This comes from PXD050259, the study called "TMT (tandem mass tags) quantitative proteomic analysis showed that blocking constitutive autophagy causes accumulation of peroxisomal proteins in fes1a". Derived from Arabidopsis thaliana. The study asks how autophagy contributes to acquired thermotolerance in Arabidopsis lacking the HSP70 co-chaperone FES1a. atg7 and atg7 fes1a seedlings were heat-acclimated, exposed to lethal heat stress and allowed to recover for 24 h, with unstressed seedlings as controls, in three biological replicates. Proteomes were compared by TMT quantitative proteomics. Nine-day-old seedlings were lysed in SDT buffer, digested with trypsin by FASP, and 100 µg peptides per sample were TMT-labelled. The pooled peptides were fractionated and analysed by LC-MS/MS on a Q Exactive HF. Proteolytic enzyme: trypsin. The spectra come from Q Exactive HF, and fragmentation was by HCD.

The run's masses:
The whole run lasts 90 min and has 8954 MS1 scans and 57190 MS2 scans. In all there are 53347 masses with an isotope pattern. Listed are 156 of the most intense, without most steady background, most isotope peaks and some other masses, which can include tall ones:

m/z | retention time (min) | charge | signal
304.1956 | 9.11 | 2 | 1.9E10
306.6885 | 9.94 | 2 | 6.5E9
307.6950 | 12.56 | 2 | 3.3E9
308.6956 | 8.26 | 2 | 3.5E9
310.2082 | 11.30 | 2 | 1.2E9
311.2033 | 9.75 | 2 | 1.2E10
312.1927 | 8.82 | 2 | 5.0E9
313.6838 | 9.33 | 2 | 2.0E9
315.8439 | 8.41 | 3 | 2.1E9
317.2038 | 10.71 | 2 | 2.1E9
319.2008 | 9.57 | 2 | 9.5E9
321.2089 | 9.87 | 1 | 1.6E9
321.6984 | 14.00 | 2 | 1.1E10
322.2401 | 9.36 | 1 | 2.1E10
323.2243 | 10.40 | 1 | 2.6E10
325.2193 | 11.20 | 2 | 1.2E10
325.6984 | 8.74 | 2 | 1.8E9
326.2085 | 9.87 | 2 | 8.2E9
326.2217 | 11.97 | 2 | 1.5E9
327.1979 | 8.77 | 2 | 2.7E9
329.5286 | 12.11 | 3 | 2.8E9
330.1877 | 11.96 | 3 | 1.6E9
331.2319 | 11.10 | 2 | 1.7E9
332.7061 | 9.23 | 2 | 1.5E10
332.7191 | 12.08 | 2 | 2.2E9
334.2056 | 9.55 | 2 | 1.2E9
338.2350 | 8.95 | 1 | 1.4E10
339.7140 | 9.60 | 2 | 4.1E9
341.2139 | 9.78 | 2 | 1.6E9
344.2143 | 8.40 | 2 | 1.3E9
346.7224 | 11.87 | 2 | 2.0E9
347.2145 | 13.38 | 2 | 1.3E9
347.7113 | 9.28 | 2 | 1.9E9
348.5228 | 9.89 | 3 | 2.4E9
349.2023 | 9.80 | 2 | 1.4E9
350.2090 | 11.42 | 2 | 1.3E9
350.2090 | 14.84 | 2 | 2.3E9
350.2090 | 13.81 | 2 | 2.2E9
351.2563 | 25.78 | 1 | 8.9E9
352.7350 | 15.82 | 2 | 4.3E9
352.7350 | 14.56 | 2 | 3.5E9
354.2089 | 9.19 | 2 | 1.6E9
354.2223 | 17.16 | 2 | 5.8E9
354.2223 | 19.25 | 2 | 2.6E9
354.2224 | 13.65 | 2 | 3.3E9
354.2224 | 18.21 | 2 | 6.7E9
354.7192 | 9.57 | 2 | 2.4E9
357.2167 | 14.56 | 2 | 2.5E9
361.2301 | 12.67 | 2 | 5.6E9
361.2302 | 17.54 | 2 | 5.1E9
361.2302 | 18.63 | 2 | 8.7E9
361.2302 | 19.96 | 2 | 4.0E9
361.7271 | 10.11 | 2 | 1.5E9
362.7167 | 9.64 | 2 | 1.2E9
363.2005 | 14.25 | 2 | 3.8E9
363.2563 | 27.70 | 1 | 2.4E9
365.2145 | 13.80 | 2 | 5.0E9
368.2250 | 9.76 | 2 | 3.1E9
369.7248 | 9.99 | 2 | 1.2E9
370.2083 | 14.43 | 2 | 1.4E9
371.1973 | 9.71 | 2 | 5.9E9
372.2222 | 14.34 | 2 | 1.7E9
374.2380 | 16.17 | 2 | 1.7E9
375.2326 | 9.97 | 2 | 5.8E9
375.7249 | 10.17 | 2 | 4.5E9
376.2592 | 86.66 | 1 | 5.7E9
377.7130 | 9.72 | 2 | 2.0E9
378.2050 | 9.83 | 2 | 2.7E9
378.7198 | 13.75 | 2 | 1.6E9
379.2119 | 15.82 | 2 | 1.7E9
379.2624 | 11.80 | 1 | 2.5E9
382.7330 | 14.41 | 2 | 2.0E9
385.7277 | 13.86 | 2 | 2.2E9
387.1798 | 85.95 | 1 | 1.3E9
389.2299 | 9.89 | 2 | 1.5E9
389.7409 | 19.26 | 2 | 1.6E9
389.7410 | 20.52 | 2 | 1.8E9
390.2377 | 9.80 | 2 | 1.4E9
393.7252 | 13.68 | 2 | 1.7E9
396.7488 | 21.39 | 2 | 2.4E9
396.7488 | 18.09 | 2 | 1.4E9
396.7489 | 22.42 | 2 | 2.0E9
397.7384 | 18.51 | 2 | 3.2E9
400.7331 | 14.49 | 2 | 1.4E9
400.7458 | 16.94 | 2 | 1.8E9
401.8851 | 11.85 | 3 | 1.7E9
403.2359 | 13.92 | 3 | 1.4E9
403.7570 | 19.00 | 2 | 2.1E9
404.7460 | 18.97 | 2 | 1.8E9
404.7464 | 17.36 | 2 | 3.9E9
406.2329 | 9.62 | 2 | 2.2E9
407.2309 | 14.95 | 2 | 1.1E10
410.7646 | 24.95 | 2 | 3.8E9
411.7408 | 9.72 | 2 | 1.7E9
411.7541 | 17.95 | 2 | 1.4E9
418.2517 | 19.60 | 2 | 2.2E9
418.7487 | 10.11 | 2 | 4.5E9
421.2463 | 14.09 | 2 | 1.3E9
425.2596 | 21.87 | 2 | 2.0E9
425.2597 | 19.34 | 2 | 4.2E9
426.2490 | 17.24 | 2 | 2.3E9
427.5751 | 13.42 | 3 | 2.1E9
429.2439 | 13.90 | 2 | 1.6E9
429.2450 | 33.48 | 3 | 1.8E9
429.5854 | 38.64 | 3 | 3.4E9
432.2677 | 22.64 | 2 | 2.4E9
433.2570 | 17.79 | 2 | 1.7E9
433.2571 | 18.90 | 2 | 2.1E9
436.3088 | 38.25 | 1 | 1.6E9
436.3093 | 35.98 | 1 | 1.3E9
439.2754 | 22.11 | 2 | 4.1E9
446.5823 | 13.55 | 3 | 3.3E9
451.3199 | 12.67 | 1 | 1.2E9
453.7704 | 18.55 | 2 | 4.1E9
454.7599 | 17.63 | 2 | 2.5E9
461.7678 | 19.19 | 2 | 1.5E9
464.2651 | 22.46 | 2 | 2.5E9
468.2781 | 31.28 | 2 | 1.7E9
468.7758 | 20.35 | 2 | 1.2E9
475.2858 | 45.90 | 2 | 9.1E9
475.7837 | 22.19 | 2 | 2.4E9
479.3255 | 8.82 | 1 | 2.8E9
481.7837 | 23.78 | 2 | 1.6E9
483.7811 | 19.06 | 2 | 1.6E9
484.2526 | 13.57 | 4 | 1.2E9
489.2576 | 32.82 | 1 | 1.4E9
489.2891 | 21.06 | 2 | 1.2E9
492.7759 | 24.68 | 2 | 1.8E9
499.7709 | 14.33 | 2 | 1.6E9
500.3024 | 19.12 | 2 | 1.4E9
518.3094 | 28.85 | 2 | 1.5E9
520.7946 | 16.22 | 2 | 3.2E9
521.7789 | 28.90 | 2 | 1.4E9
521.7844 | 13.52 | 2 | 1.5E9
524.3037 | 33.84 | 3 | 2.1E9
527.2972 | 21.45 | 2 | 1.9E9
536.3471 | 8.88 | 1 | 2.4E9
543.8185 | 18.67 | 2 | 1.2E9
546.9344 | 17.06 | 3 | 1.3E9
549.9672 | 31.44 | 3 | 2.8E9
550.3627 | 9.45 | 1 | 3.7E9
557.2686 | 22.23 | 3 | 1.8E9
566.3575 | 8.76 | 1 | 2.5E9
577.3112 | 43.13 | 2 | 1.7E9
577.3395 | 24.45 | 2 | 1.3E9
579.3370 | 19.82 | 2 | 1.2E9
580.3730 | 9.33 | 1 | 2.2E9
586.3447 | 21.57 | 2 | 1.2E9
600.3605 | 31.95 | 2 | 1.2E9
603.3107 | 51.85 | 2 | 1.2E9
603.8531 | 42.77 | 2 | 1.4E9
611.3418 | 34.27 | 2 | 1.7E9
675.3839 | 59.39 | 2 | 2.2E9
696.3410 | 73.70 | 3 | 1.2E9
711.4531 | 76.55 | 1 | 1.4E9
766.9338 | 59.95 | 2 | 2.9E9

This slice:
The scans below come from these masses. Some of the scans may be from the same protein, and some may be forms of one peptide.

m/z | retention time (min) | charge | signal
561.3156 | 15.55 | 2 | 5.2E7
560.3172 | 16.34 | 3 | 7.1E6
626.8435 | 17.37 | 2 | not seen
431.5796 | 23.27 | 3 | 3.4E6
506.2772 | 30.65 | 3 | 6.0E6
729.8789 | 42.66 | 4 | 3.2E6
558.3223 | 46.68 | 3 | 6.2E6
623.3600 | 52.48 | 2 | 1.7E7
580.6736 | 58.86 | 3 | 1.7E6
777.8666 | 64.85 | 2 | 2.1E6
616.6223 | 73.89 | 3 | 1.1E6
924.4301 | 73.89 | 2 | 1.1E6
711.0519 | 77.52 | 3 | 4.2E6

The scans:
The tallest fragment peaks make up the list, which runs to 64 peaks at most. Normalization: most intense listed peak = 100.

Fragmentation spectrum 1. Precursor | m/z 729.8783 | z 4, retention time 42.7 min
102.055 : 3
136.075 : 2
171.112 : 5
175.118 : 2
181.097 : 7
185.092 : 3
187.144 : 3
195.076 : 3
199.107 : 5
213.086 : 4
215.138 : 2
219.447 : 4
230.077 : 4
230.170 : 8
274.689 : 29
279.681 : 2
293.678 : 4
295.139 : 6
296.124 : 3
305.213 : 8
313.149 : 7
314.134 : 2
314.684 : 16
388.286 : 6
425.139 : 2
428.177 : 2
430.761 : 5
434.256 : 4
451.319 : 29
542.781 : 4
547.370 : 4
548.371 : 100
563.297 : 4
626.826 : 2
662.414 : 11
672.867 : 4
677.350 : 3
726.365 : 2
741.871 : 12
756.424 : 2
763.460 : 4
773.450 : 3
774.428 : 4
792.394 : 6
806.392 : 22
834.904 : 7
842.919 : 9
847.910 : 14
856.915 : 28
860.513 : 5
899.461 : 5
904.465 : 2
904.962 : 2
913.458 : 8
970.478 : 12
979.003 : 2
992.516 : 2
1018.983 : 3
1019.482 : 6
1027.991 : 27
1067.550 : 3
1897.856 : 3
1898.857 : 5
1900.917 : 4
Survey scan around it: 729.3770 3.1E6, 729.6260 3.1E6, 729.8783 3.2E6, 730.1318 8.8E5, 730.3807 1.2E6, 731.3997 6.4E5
Peaks accounted for:
y1 +K[TMTpro] 451.319
y2 +P 548.371
y2 2+ 274.689
y3 +N 662.414
y4 +T 763.460
y5 +P 860.513
y5 2+ 430.761
b1 +[TMTpro]-E 434.256
b2 +E 563.297
b3 +Y 726.365
b6 2+ +TTR 542.781
b8 2+ +PA 626.826
b9 2+ +T 677.350
b10 2+ +E 741.871
b11 2+ +E 806.392
b12 2+ +T 856.915
b13 2+ +I 913.458
b14 2+ +N 970.478
b15 2+ +D 1027.991
b12-H2O 2+ 847.910
b15-H2O 2+ 1018.983
b15-NH3 2+ 1019.482
PT-CO internal 171.112
PT-H2O internal 181.097
DP-CO internal 185.092
TI-CO internal 187.144
PT internal 199.107
DP internal 213.086
TI internal 215.138
ND internal 230.077
PTN-H2O internal 295.139
DPT-H2O internal 296.124
PTN internal 313.149
DPT internal 314.134
NDPT internal 428.177
imm(E) 102.055
imm(Y) 136.075
tag ion 305.213
Proposed peptide: [TMTpro]-EEYTTRPATEETINDPTNPK[TMTpro] via the M+2 peak [0.99]
From: 4-alpha-glucanotransferase DPE2 (DPE2, Q8RXD9)

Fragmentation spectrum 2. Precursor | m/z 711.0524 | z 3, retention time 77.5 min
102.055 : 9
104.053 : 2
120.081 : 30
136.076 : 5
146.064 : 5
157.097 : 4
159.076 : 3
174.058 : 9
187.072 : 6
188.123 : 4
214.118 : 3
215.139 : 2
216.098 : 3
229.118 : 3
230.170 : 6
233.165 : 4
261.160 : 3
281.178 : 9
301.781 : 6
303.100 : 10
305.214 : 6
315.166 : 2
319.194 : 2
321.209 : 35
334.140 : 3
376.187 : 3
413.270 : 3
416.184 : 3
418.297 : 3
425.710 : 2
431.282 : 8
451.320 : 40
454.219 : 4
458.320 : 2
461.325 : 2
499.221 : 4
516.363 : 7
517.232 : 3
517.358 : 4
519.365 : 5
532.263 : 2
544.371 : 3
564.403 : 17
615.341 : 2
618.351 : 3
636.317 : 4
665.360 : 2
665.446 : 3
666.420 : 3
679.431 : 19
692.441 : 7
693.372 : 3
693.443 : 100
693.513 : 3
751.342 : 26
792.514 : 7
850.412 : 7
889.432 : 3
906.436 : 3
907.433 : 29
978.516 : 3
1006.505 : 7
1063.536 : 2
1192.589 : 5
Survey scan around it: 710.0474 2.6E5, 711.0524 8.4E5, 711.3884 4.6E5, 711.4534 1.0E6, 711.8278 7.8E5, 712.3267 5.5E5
Peaks accounted for:
y1 +K[TMTpro] 451.320
y2 +L 564.403
y3 +D 679.431
y4 +L 792.514
b3 +[TMTpro]-SED 636.317
b4 +D 751.342
b5 +V 850.412
b6 +G 907.433
b7 +V 1006.505
GVG internal 214.118
GEF internal 334.140
FLD internal 376.187
imm(E) 102.055
imm(F) 120.081
tag ion 305.214
Proposed peptide: [TMTpro]-SEDDVGVGEFLDLK[TMTpro] [0.99]
From: 4-alpha-glucanotransferase DPE2 (DPE2, Q8RXD9)

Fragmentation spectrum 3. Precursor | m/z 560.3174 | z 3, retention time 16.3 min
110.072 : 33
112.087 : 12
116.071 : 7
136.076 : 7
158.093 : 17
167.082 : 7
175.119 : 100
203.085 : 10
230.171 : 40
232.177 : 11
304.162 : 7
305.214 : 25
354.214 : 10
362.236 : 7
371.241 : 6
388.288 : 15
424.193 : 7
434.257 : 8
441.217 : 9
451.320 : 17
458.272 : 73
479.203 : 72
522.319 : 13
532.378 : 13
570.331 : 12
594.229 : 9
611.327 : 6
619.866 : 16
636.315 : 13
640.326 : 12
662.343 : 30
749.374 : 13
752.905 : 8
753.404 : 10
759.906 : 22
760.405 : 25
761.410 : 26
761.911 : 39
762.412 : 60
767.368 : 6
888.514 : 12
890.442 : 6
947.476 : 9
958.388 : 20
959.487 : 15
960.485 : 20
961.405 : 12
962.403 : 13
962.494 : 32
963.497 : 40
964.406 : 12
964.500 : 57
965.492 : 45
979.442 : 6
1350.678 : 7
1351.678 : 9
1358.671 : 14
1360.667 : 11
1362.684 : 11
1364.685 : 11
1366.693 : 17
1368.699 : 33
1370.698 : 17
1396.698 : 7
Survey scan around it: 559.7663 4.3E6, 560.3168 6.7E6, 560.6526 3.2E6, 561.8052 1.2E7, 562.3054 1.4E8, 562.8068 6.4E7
Peaks accounted for:
y1 +R 175.119
y2 +E 304.162
y3 +H 441.217
y5 +AV 611.327
y6 2+ +K[TMTpro] 522.319
b1 +[TMTpro]-E 434.257
b3 +SD 636.315
b5 2+ +K[TMTpro]A 570.331
b6 2+ +V 619.866
y1-NH3 158.093
y3-NH3 424.193
imm(H) 110.072
imm(R-NH3) 112.087
tag ion 305.214
Proposed peptide: [TMTpro]-ESDK[TMTpro]AVHER [0.99]
From: Alcohol dehydrogenase-like 4 (At1g64710, Q8VZ49)

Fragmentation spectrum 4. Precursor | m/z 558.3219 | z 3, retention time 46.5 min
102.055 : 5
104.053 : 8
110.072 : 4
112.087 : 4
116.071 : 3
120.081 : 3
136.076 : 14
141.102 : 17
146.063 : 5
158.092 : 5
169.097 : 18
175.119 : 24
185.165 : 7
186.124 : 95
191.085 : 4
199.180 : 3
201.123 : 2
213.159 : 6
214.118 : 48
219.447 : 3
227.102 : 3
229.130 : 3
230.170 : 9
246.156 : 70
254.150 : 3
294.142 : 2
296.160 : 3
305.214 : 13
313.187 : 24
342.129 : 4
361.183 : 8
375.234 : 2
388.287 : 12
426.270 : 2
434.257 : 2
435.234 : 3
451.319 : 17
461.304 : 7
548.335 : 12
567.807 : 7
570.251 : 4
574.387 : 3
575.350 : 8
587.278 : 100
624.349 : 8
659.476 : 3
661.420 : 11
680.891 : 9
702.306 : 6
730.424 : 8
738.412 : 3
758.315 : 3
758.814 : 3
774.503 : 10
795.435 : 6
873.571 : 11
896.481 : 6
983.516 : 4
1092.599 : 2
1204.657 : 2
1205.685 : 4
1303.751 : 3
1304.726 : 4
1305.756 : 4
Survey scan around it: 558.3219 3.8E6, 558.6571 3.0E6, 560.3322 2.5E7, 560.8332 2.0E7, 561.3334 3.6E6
Peaks accounted for:
y1 +R 175.119
y2 +A 246.156
y3 +D 361.183
y5 +PE 587.278
y5 2+ 294.142
y6 +D 702.306
y7 2+ +K[TMTpro] 567.807
y8 2+ +I 624.349
y9 2+ +L 680.891
y10 2+ +V 730.424
b2 +NV 214.118
b3 +V 313.187
b4 +L 426.270
y1-NH3 158.092
y2-NH3 229.130
y5-NH3 570.251
b3-NH3 296.160
a2 186.124
VL-CO internal 185.165
VL internal 213.159
PE internal 227.102
DPE internal 342.129
K[TMTpro]D internal 548.335
LIK[TMTpro] internal 659.476
IK[TMTpro]D internal 661.420
LIK[TMTpro]D internal 774.503
imm(E) 102.055
imm(R-NH3) 112.087
tag ion 305.214
Proposed peptide: NVVLIK[TMTpro]DPEDAR [0.99]
From: 4-alpha-glucanotransferase DPE2 (DPE2, Q8RXD9)

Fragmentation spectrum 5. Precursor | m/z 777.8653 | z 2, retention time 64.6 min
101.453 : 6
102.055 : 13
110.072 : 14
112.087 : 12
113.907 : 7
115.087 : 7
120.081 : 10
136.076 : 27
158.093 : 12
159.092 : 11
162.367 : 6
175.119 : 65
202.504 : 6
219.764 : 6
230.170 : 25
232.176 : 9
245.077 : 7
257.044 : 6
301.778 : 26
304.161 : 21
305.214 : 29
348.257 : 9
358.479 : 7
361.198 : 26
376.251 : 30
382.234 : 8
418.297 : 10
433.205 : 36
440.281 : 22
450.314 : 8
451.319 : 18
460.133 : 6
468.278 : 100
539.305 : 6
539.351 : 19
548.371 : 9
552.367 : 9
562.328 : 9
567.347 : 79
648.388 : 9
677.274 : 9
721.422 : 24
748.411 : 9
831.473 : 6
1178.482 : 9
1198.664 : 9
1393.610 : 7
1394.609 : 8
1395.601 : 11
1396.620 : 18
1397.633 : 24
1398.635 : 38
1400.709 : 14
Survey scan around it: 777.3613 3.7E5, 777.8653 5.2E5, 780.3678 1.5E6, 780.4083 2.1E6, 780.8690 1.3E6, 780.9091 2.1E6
Peaks accounted for:
y1 +R 175.119
y2 +E 304.161
y3 +E 433.205
y5 +ED 677.274
y8 +WWE 1178.482
b1 +[TMTpro]-A 376.251
b2 +W 562.328
b3 +W 748.411
y1-NH3 158.093
a1 348.257
imm(E) 102.055
imm(R-NH3) 112.087
imm(W) 159.092
tag ion 305.214
Proposed peptide: [TMTpro]-AWWEEDEER via the M+1 peak [0.99]
From: 4-alpha-glucanotransferase DPE2 (DPE2, Q8RXD9)

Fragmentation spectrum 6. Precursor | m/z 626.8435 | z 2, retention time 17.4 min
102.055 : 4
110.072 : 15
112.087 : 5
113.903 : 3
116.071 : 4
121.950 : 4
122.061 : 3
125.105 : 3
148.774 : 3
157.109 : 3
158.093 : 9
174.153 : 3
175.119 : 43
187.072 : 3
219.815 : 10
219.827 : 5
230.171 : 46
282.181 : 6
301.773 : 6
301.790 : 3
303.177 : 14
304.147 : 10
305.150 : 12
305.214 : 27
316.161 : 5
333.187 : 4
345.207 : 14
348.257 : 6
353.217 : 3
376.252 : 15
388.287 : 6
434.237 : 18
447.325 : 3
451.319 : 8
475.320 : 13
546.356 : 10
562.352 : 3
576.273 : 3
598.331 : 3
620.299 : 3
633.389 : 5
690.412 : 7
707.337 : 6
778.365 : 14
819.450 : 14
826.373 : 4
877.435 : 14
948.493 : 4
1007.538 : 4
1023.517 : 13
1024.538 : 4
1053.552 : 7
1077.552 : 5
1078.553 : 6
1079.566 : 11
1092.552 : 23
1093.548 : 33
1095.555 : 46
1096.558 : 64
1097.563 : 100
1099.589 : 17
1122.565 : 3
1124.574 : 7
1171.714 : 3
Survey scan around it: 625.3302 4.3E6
Peaks accounted for:
y1 +R 175.119
y3 +SA 333.187
y4 +T 434.237
y6 +GE 620.299
y7 +S 707.337
y8 +A 778.365
y9 +V 877.435
b1 +[TMTpro]-A 376.252
b2 +V 475.320
b3 +A 546.356
b4 +S 633.389
b5 +G 690.412
b6 +E 819.450
b8 +TS 1007.538
y1-H2O 157.109
y1-NH3 158.093
y3-NH3 316.161
a1 348.257
a2 447.325
imm(E) 102.055
imm(R-NH3) 112.087
tag ion 305.214
Proposed peptide: [TMTpro]-AVASGETSAR [0.99]
From: Probable plastid-lipid-associated protein 10, chloroplastic (PAP10, Q8W4F1)

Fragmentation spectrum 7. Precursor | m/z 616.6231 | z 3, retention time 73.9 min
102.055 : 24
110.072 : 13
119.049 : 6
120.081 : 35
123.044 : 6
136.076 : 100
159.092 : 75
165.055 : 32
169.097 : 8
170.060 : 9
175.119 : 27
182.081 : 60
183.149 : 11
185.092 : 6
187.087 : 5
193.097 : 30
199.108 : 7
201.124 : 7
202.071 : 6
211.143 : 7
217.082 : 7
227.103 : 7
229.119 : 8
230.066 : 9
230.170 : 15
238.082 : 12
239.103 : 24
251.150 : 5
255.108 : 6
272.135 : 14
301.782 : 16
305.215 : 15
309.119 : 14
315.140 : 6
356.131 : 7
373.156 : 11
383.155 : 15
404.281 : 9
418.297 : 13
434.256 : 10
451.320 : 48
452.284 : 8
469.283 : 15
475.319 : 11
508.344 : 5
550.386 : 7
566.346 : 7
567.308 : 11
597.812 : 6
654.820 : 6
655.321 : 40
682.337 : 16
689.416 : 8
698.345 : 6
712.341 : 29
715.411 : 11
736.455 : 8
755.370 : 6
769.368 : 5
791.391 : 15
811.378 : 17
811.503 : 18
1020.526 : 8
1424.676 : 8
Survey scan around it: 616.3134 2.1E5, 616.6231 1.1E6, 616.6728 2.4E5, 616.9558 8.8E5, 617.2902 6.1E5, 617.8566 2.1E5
Peaks accounted for:
y1 +Y 182.081
y2 +G 239.103
b1 +[TMTpro]-F 452.284
b2 +D 567.308
b3 +D 682.337
b4 +E 811.378
b7 2+ +IRN 597.812
b8 2+ +D 655.321
b9 2+ +N 712.341
imm(E) 102.055
imm(F) 120.081
imm(Y) 136.076
imm(W) 159.092
tag ion 305.215
Proposed peptide: [TMTpro]-FDDEIRNDNWGY [0.99]
From: ATP synthase subunit d, mitochondrial (At3g52300, Q9FT52)

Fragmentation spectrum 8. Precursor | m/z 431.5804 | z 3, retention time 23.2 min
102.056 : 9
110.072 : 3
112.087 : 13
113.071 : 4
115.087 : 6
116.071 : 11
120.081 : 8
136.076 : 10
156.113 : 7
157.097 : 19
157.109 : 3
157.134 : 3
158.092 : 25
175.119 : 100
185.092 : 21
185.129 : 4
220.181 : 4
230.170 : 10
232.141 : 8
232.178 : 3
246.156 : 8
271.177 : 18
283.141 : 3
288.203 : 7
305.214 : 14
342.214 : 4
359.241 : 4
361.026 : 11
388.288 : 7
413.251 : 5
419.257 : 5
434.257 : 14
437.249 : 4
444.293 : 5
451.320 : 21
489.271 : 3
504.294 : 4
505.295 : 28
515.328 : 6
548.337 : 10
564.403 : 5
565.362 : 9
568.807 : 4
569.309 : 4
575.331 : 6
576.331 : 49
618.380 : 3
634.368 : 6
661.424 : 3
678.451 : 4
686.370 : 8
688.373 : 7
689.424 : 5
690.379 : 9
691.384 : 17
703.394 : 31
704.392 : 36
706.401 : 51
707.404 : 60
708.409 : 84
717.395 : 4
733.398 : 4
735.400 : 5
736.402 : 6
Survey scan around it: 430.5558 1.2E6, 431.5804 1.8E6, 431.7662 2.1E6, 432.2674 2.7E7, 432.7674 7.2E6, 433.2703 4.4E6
Peaks accounted for:
y1 +R 175.119
y2 +I 288.203
y5 +GGI 515.328
y7 +SD 717.395
y8 2+ +R 437.249
b2 +[TMTpro]-DR 576.331
y1-H2O 157.109
y1-NH3 158.092
y2-NH3 271.177
a2 548.337
imm(R-NH3) 112.087
tag ion 305.214
Proposed peptide: [TMTpro]-DRSDGGIIR [0.65]
From: Probable plastid-lipid-associated protein 10, chloroplastic (PAP10, Q8W4F1), if the peptide is right

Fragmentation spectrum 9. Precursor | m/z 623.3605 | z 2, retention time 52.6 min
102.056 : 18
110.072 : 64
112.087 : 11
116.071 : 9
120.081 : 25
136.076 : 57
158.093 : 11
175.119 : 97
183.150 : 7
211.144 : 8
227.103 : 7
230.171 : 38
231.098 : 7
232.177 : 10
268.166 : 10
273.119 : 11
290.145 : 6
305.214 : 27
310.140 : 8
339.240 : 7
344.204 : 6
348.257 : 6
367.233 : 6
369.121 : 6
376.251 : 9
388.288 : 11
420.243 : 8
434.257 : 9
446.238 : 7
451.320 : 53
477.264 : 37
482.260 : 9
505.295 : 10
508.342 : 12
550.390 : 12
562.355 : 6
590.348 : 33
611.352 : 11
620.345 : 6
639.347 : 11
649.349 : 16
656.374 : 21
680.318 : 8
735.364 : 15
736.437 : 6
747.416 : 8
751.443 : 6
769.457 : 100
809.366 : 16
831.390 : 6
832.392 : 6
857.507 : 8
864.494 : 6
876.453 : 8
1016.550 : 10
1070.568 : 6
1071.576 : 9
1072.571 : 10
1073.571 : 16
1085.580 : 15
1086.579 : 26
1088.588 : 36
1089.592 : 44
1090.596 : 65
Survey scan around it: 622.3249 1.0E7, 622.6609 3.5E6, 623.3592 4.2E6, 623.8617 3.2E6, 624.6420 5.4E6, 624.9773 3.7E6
Peaks accounted for:
y1 +R 175.119
y2 +D 290.145
y4 +GV 446.238
y6 +PI 656.374
y7 +L 769.457
b2 +[TMTpro]-GD 477.264
b3 +L 590.348
b6 +PIG 857.507
y1-NH3 158.093
y2-NH3 273.119
y6-NH3 639.347
y7-H2O 751.443
a3 562.355
PIG internal 268.166
PIGV internal 367.233
PIGVD internal 482.260
imm(R-NH3) 112.087
tag ion 305.214
Proposed peptide: [TMTpro]-GDLPIGVDR [0.99]
From: 4-alpha-glucanotransferase DPE2 (DPE2, Q8RXD9)

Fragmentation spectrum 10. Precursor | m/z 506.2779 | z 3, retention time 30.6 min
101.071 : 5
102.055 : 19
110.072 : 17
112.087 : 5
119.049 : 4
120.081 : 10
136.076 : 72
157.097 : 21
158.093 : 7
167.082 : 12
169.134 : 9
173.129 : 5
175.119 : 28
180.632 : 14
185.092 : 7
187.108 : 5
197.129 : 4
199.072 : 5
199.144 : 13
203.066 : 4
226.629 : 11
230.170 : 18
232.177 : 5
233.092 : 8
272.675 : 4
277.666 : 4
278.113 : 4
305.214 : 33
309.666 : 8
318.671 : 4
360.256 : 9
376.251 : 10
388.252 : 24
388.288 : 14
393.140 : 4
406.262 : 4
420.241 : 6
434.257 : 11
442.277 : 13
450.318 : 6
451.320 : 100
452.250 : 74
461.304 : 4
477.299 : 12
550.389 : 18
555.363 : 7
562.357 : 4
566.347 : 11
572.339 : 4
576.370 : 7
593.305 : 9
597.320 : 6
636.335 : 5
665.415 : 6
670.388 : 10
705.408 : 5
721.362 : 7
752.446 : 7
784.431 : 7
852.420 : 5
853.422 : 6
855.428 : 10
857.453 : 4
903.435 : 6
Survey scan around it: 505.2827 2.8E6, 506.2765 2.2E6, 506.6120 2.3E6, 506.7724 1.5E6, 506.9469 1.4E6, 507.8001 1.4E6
Peaks accounted for:
y1 +K[TMTpro] 451.320
y2 +V 550.389
y3 +D 665.415
y4 +S 752.446
b1 +[TMTpro]-M[Oxidation] 452.250
b3 +PS 636.335
b3-CH4SO 572.339
b6-CH4SO 903.435
imm(E) 102.055
tag ion 305.214
Proposed peptide: [TMTpro]-M[Oxidation]PSESDVK[TMTpro] [0.99]
From: 4-alpha-glucanotransferase DPE2 (DPE2, Q8RXD9)

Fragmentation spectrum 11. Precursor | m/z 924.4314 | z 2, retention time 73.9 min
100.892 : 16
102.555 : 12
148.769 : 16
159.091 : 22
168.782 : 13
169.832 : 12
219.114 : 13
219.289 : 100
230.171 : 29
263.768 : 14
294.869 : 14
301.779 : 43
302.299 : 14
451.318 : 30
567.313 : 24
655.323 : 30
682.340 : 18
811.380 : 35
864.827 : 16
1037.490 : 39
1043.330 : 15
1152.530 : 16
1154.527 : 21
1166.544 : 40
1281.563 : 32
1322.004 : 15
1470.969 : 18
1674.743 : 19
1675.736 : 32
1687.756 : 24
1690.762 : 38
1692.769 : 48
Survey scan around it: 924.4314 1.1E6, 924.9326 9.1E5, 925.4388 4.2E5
The same neutral mass as scan 7, at another charge and at about the same time. Shared peaks include that scan's b2, b3, b4 and b8 2+.
Peaks accounted for:
y8 1037.490
y9 +E 1166.544
y10 +D 1281.563
b2 +[TMTpro]-FD 567.313
b3 +D 682.340
b4 +E 811.380
b8 2+ 655.323
imm(W) 159.091
Proposed peptide: [TMTpro]-FDDEIRNDNWGY [0.90]
From: ATP synthase subunit d, mitochondrial (At3g52300, Q9FT52)

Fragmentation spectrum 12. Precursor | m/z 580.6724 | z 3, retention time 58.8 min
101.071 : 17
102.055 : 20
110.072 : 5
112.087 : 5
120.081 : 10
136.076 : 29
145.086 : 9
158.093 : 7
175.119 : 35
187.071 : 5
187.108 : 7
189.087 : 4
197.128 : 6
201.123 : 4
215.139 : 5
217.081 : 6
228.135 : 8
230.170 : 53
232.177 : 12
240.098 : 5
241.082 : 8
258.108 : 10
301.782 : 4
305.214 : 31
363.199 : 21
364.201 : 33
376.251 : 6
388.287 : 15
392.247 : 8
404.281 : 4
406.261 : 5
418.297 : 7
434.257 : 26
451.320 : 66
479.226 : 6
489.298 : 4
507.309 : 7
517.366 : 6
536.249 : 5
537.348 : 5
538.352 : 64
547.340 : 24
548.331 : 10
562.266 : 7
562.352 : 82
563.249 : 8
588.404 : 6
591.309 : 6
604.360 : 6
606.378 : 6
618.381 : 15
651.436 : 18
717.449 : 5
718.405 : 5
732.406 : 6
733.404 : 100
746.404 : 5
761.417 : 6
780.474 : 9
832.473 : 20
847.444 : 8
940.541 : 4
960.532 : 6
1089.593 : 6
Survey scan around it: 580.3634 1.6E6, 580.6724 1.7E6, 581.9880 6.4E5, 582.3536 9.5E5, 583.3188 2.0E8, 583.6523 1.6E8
Peaks accounted for:
y1 +K[TMTpro] 451.320
y2 +S 538.352
y3 +I 651.436
y4 +E 780.474
b1 +[TMTpro]-E 434.257
b2 +I 547.340
b3 +A 618.381
b4 +D 733.404
b5 +V 832.473
b6 +Q 960.532
a1 406.261
imm(Q) 101.071
imm(E) 102.055
tag ion 305.214
Proposed peptide: [TMTpro]-EIADVQEISK[TMTpro] [0.99]
From: ATP synthase subunit d, mitochondrial (At3g52300, Q9FT52)

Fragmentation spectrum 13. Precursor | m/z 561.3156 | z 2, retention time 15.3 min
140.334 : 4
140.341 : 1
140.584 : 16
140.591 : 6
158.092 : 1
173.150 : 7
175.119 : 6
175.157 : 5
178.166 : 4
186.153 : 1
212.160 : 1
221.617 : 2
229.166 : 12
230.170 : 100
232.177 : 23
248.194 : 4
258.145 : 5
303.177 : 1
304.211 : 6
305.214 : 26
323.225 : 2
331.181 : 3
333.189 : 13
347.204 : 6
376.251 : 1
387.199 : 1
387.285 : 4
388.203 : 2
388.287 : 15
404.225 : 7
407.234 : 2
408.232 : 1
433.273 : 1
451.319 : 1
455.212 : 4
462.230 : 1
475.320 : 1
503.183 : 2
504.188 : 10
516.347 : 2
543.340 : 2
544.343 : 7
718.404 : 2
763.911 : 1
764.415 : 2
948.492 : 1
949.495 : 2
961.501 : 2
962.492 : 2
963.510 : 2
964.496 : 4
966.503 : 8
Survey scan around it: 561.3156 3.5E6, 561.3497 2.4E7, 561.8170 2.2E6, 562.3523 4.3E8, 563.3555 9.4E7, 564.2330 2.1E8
Peaks accounted for:
y1 +R 175.119
y2 +Q 303.177
y3 +T 404.225
b1 +[TMTpro]-A 376.251
b2 +V 475.320
b4 +QD 718.404
y1-NH3 158.092
y3-NH3 387.199
tag ion 305.214
Proposed peptide: [TMTpro]-AVQDTQR [0.60]
From: Probable plastid-lipid-associated protein 10, chloroplastic (PAP10, Q8W4F1), if the peptide is right

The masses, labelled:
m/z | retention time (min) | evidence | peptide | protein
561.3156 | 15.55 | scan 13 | [TMTpro]-AVQDTQR (uncertain) | PAP10, if the peptide is right
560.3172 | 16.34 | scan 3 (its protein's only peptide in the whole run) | [TMTpro]-ESDK[TMTpro]AVHER | At1g64710 (rests on one peptide)
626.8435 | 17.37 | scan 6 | [TMTpro]-AVASGETSAR | PAP10
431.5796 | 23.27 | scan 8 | [TMTpro]-DRSDGGIIR (uncertain) | PAP10, if the peptide is right
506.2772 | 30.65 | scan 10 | [TMTpro]-M[Oxidation]PSESDVK[TMTpro] | DPE2
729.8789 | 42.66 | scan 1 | [TMTpro]-EEYTTRPATEETINDPTNPK[TMTpro] via the M+2 peak | DPE2
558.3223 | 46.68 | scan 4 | NVVLIK[TMTpro]DPEDAR | DPE2
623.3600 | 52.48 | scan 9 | [TMTpro]-GDLPIGVDR | DPE2
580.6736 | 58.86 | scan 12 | [TMTpro]-EIADVQEISK[TMTpro] | At3g52300
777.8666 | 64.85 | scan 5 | [TMTpro]-AWWEEDEER via the M+1 peak | DPE2
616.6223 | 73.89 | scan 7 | [TMTpro]-FDDEIRNDNWGY | At3g52300
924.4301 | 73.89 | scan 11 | [TMTpro]-FDDEIRNDNWGY | At3g52300
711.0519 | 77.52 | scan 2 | [TMTpro]-SEDDVGVGEFLDLK[TMTpro] | DPE2

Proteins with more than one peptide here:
- Scans 1, 2, 4, 5, 9 and 10: 6 peptides of 4-alpha-glucanotransferase DPE2 (DPE2, Q8RXD9). These scans cover residues 282-295, 488-496, 684-695, 784-791, 816-824 and 875-894 of its 955 residues.
- Scans 7, 11 and 12: 2 peptides of ATP synthase subunit d, mitochondrial (At3g52300, Q9FT52). These scans cover residues 127-136 and 157-168 of its 168 residues.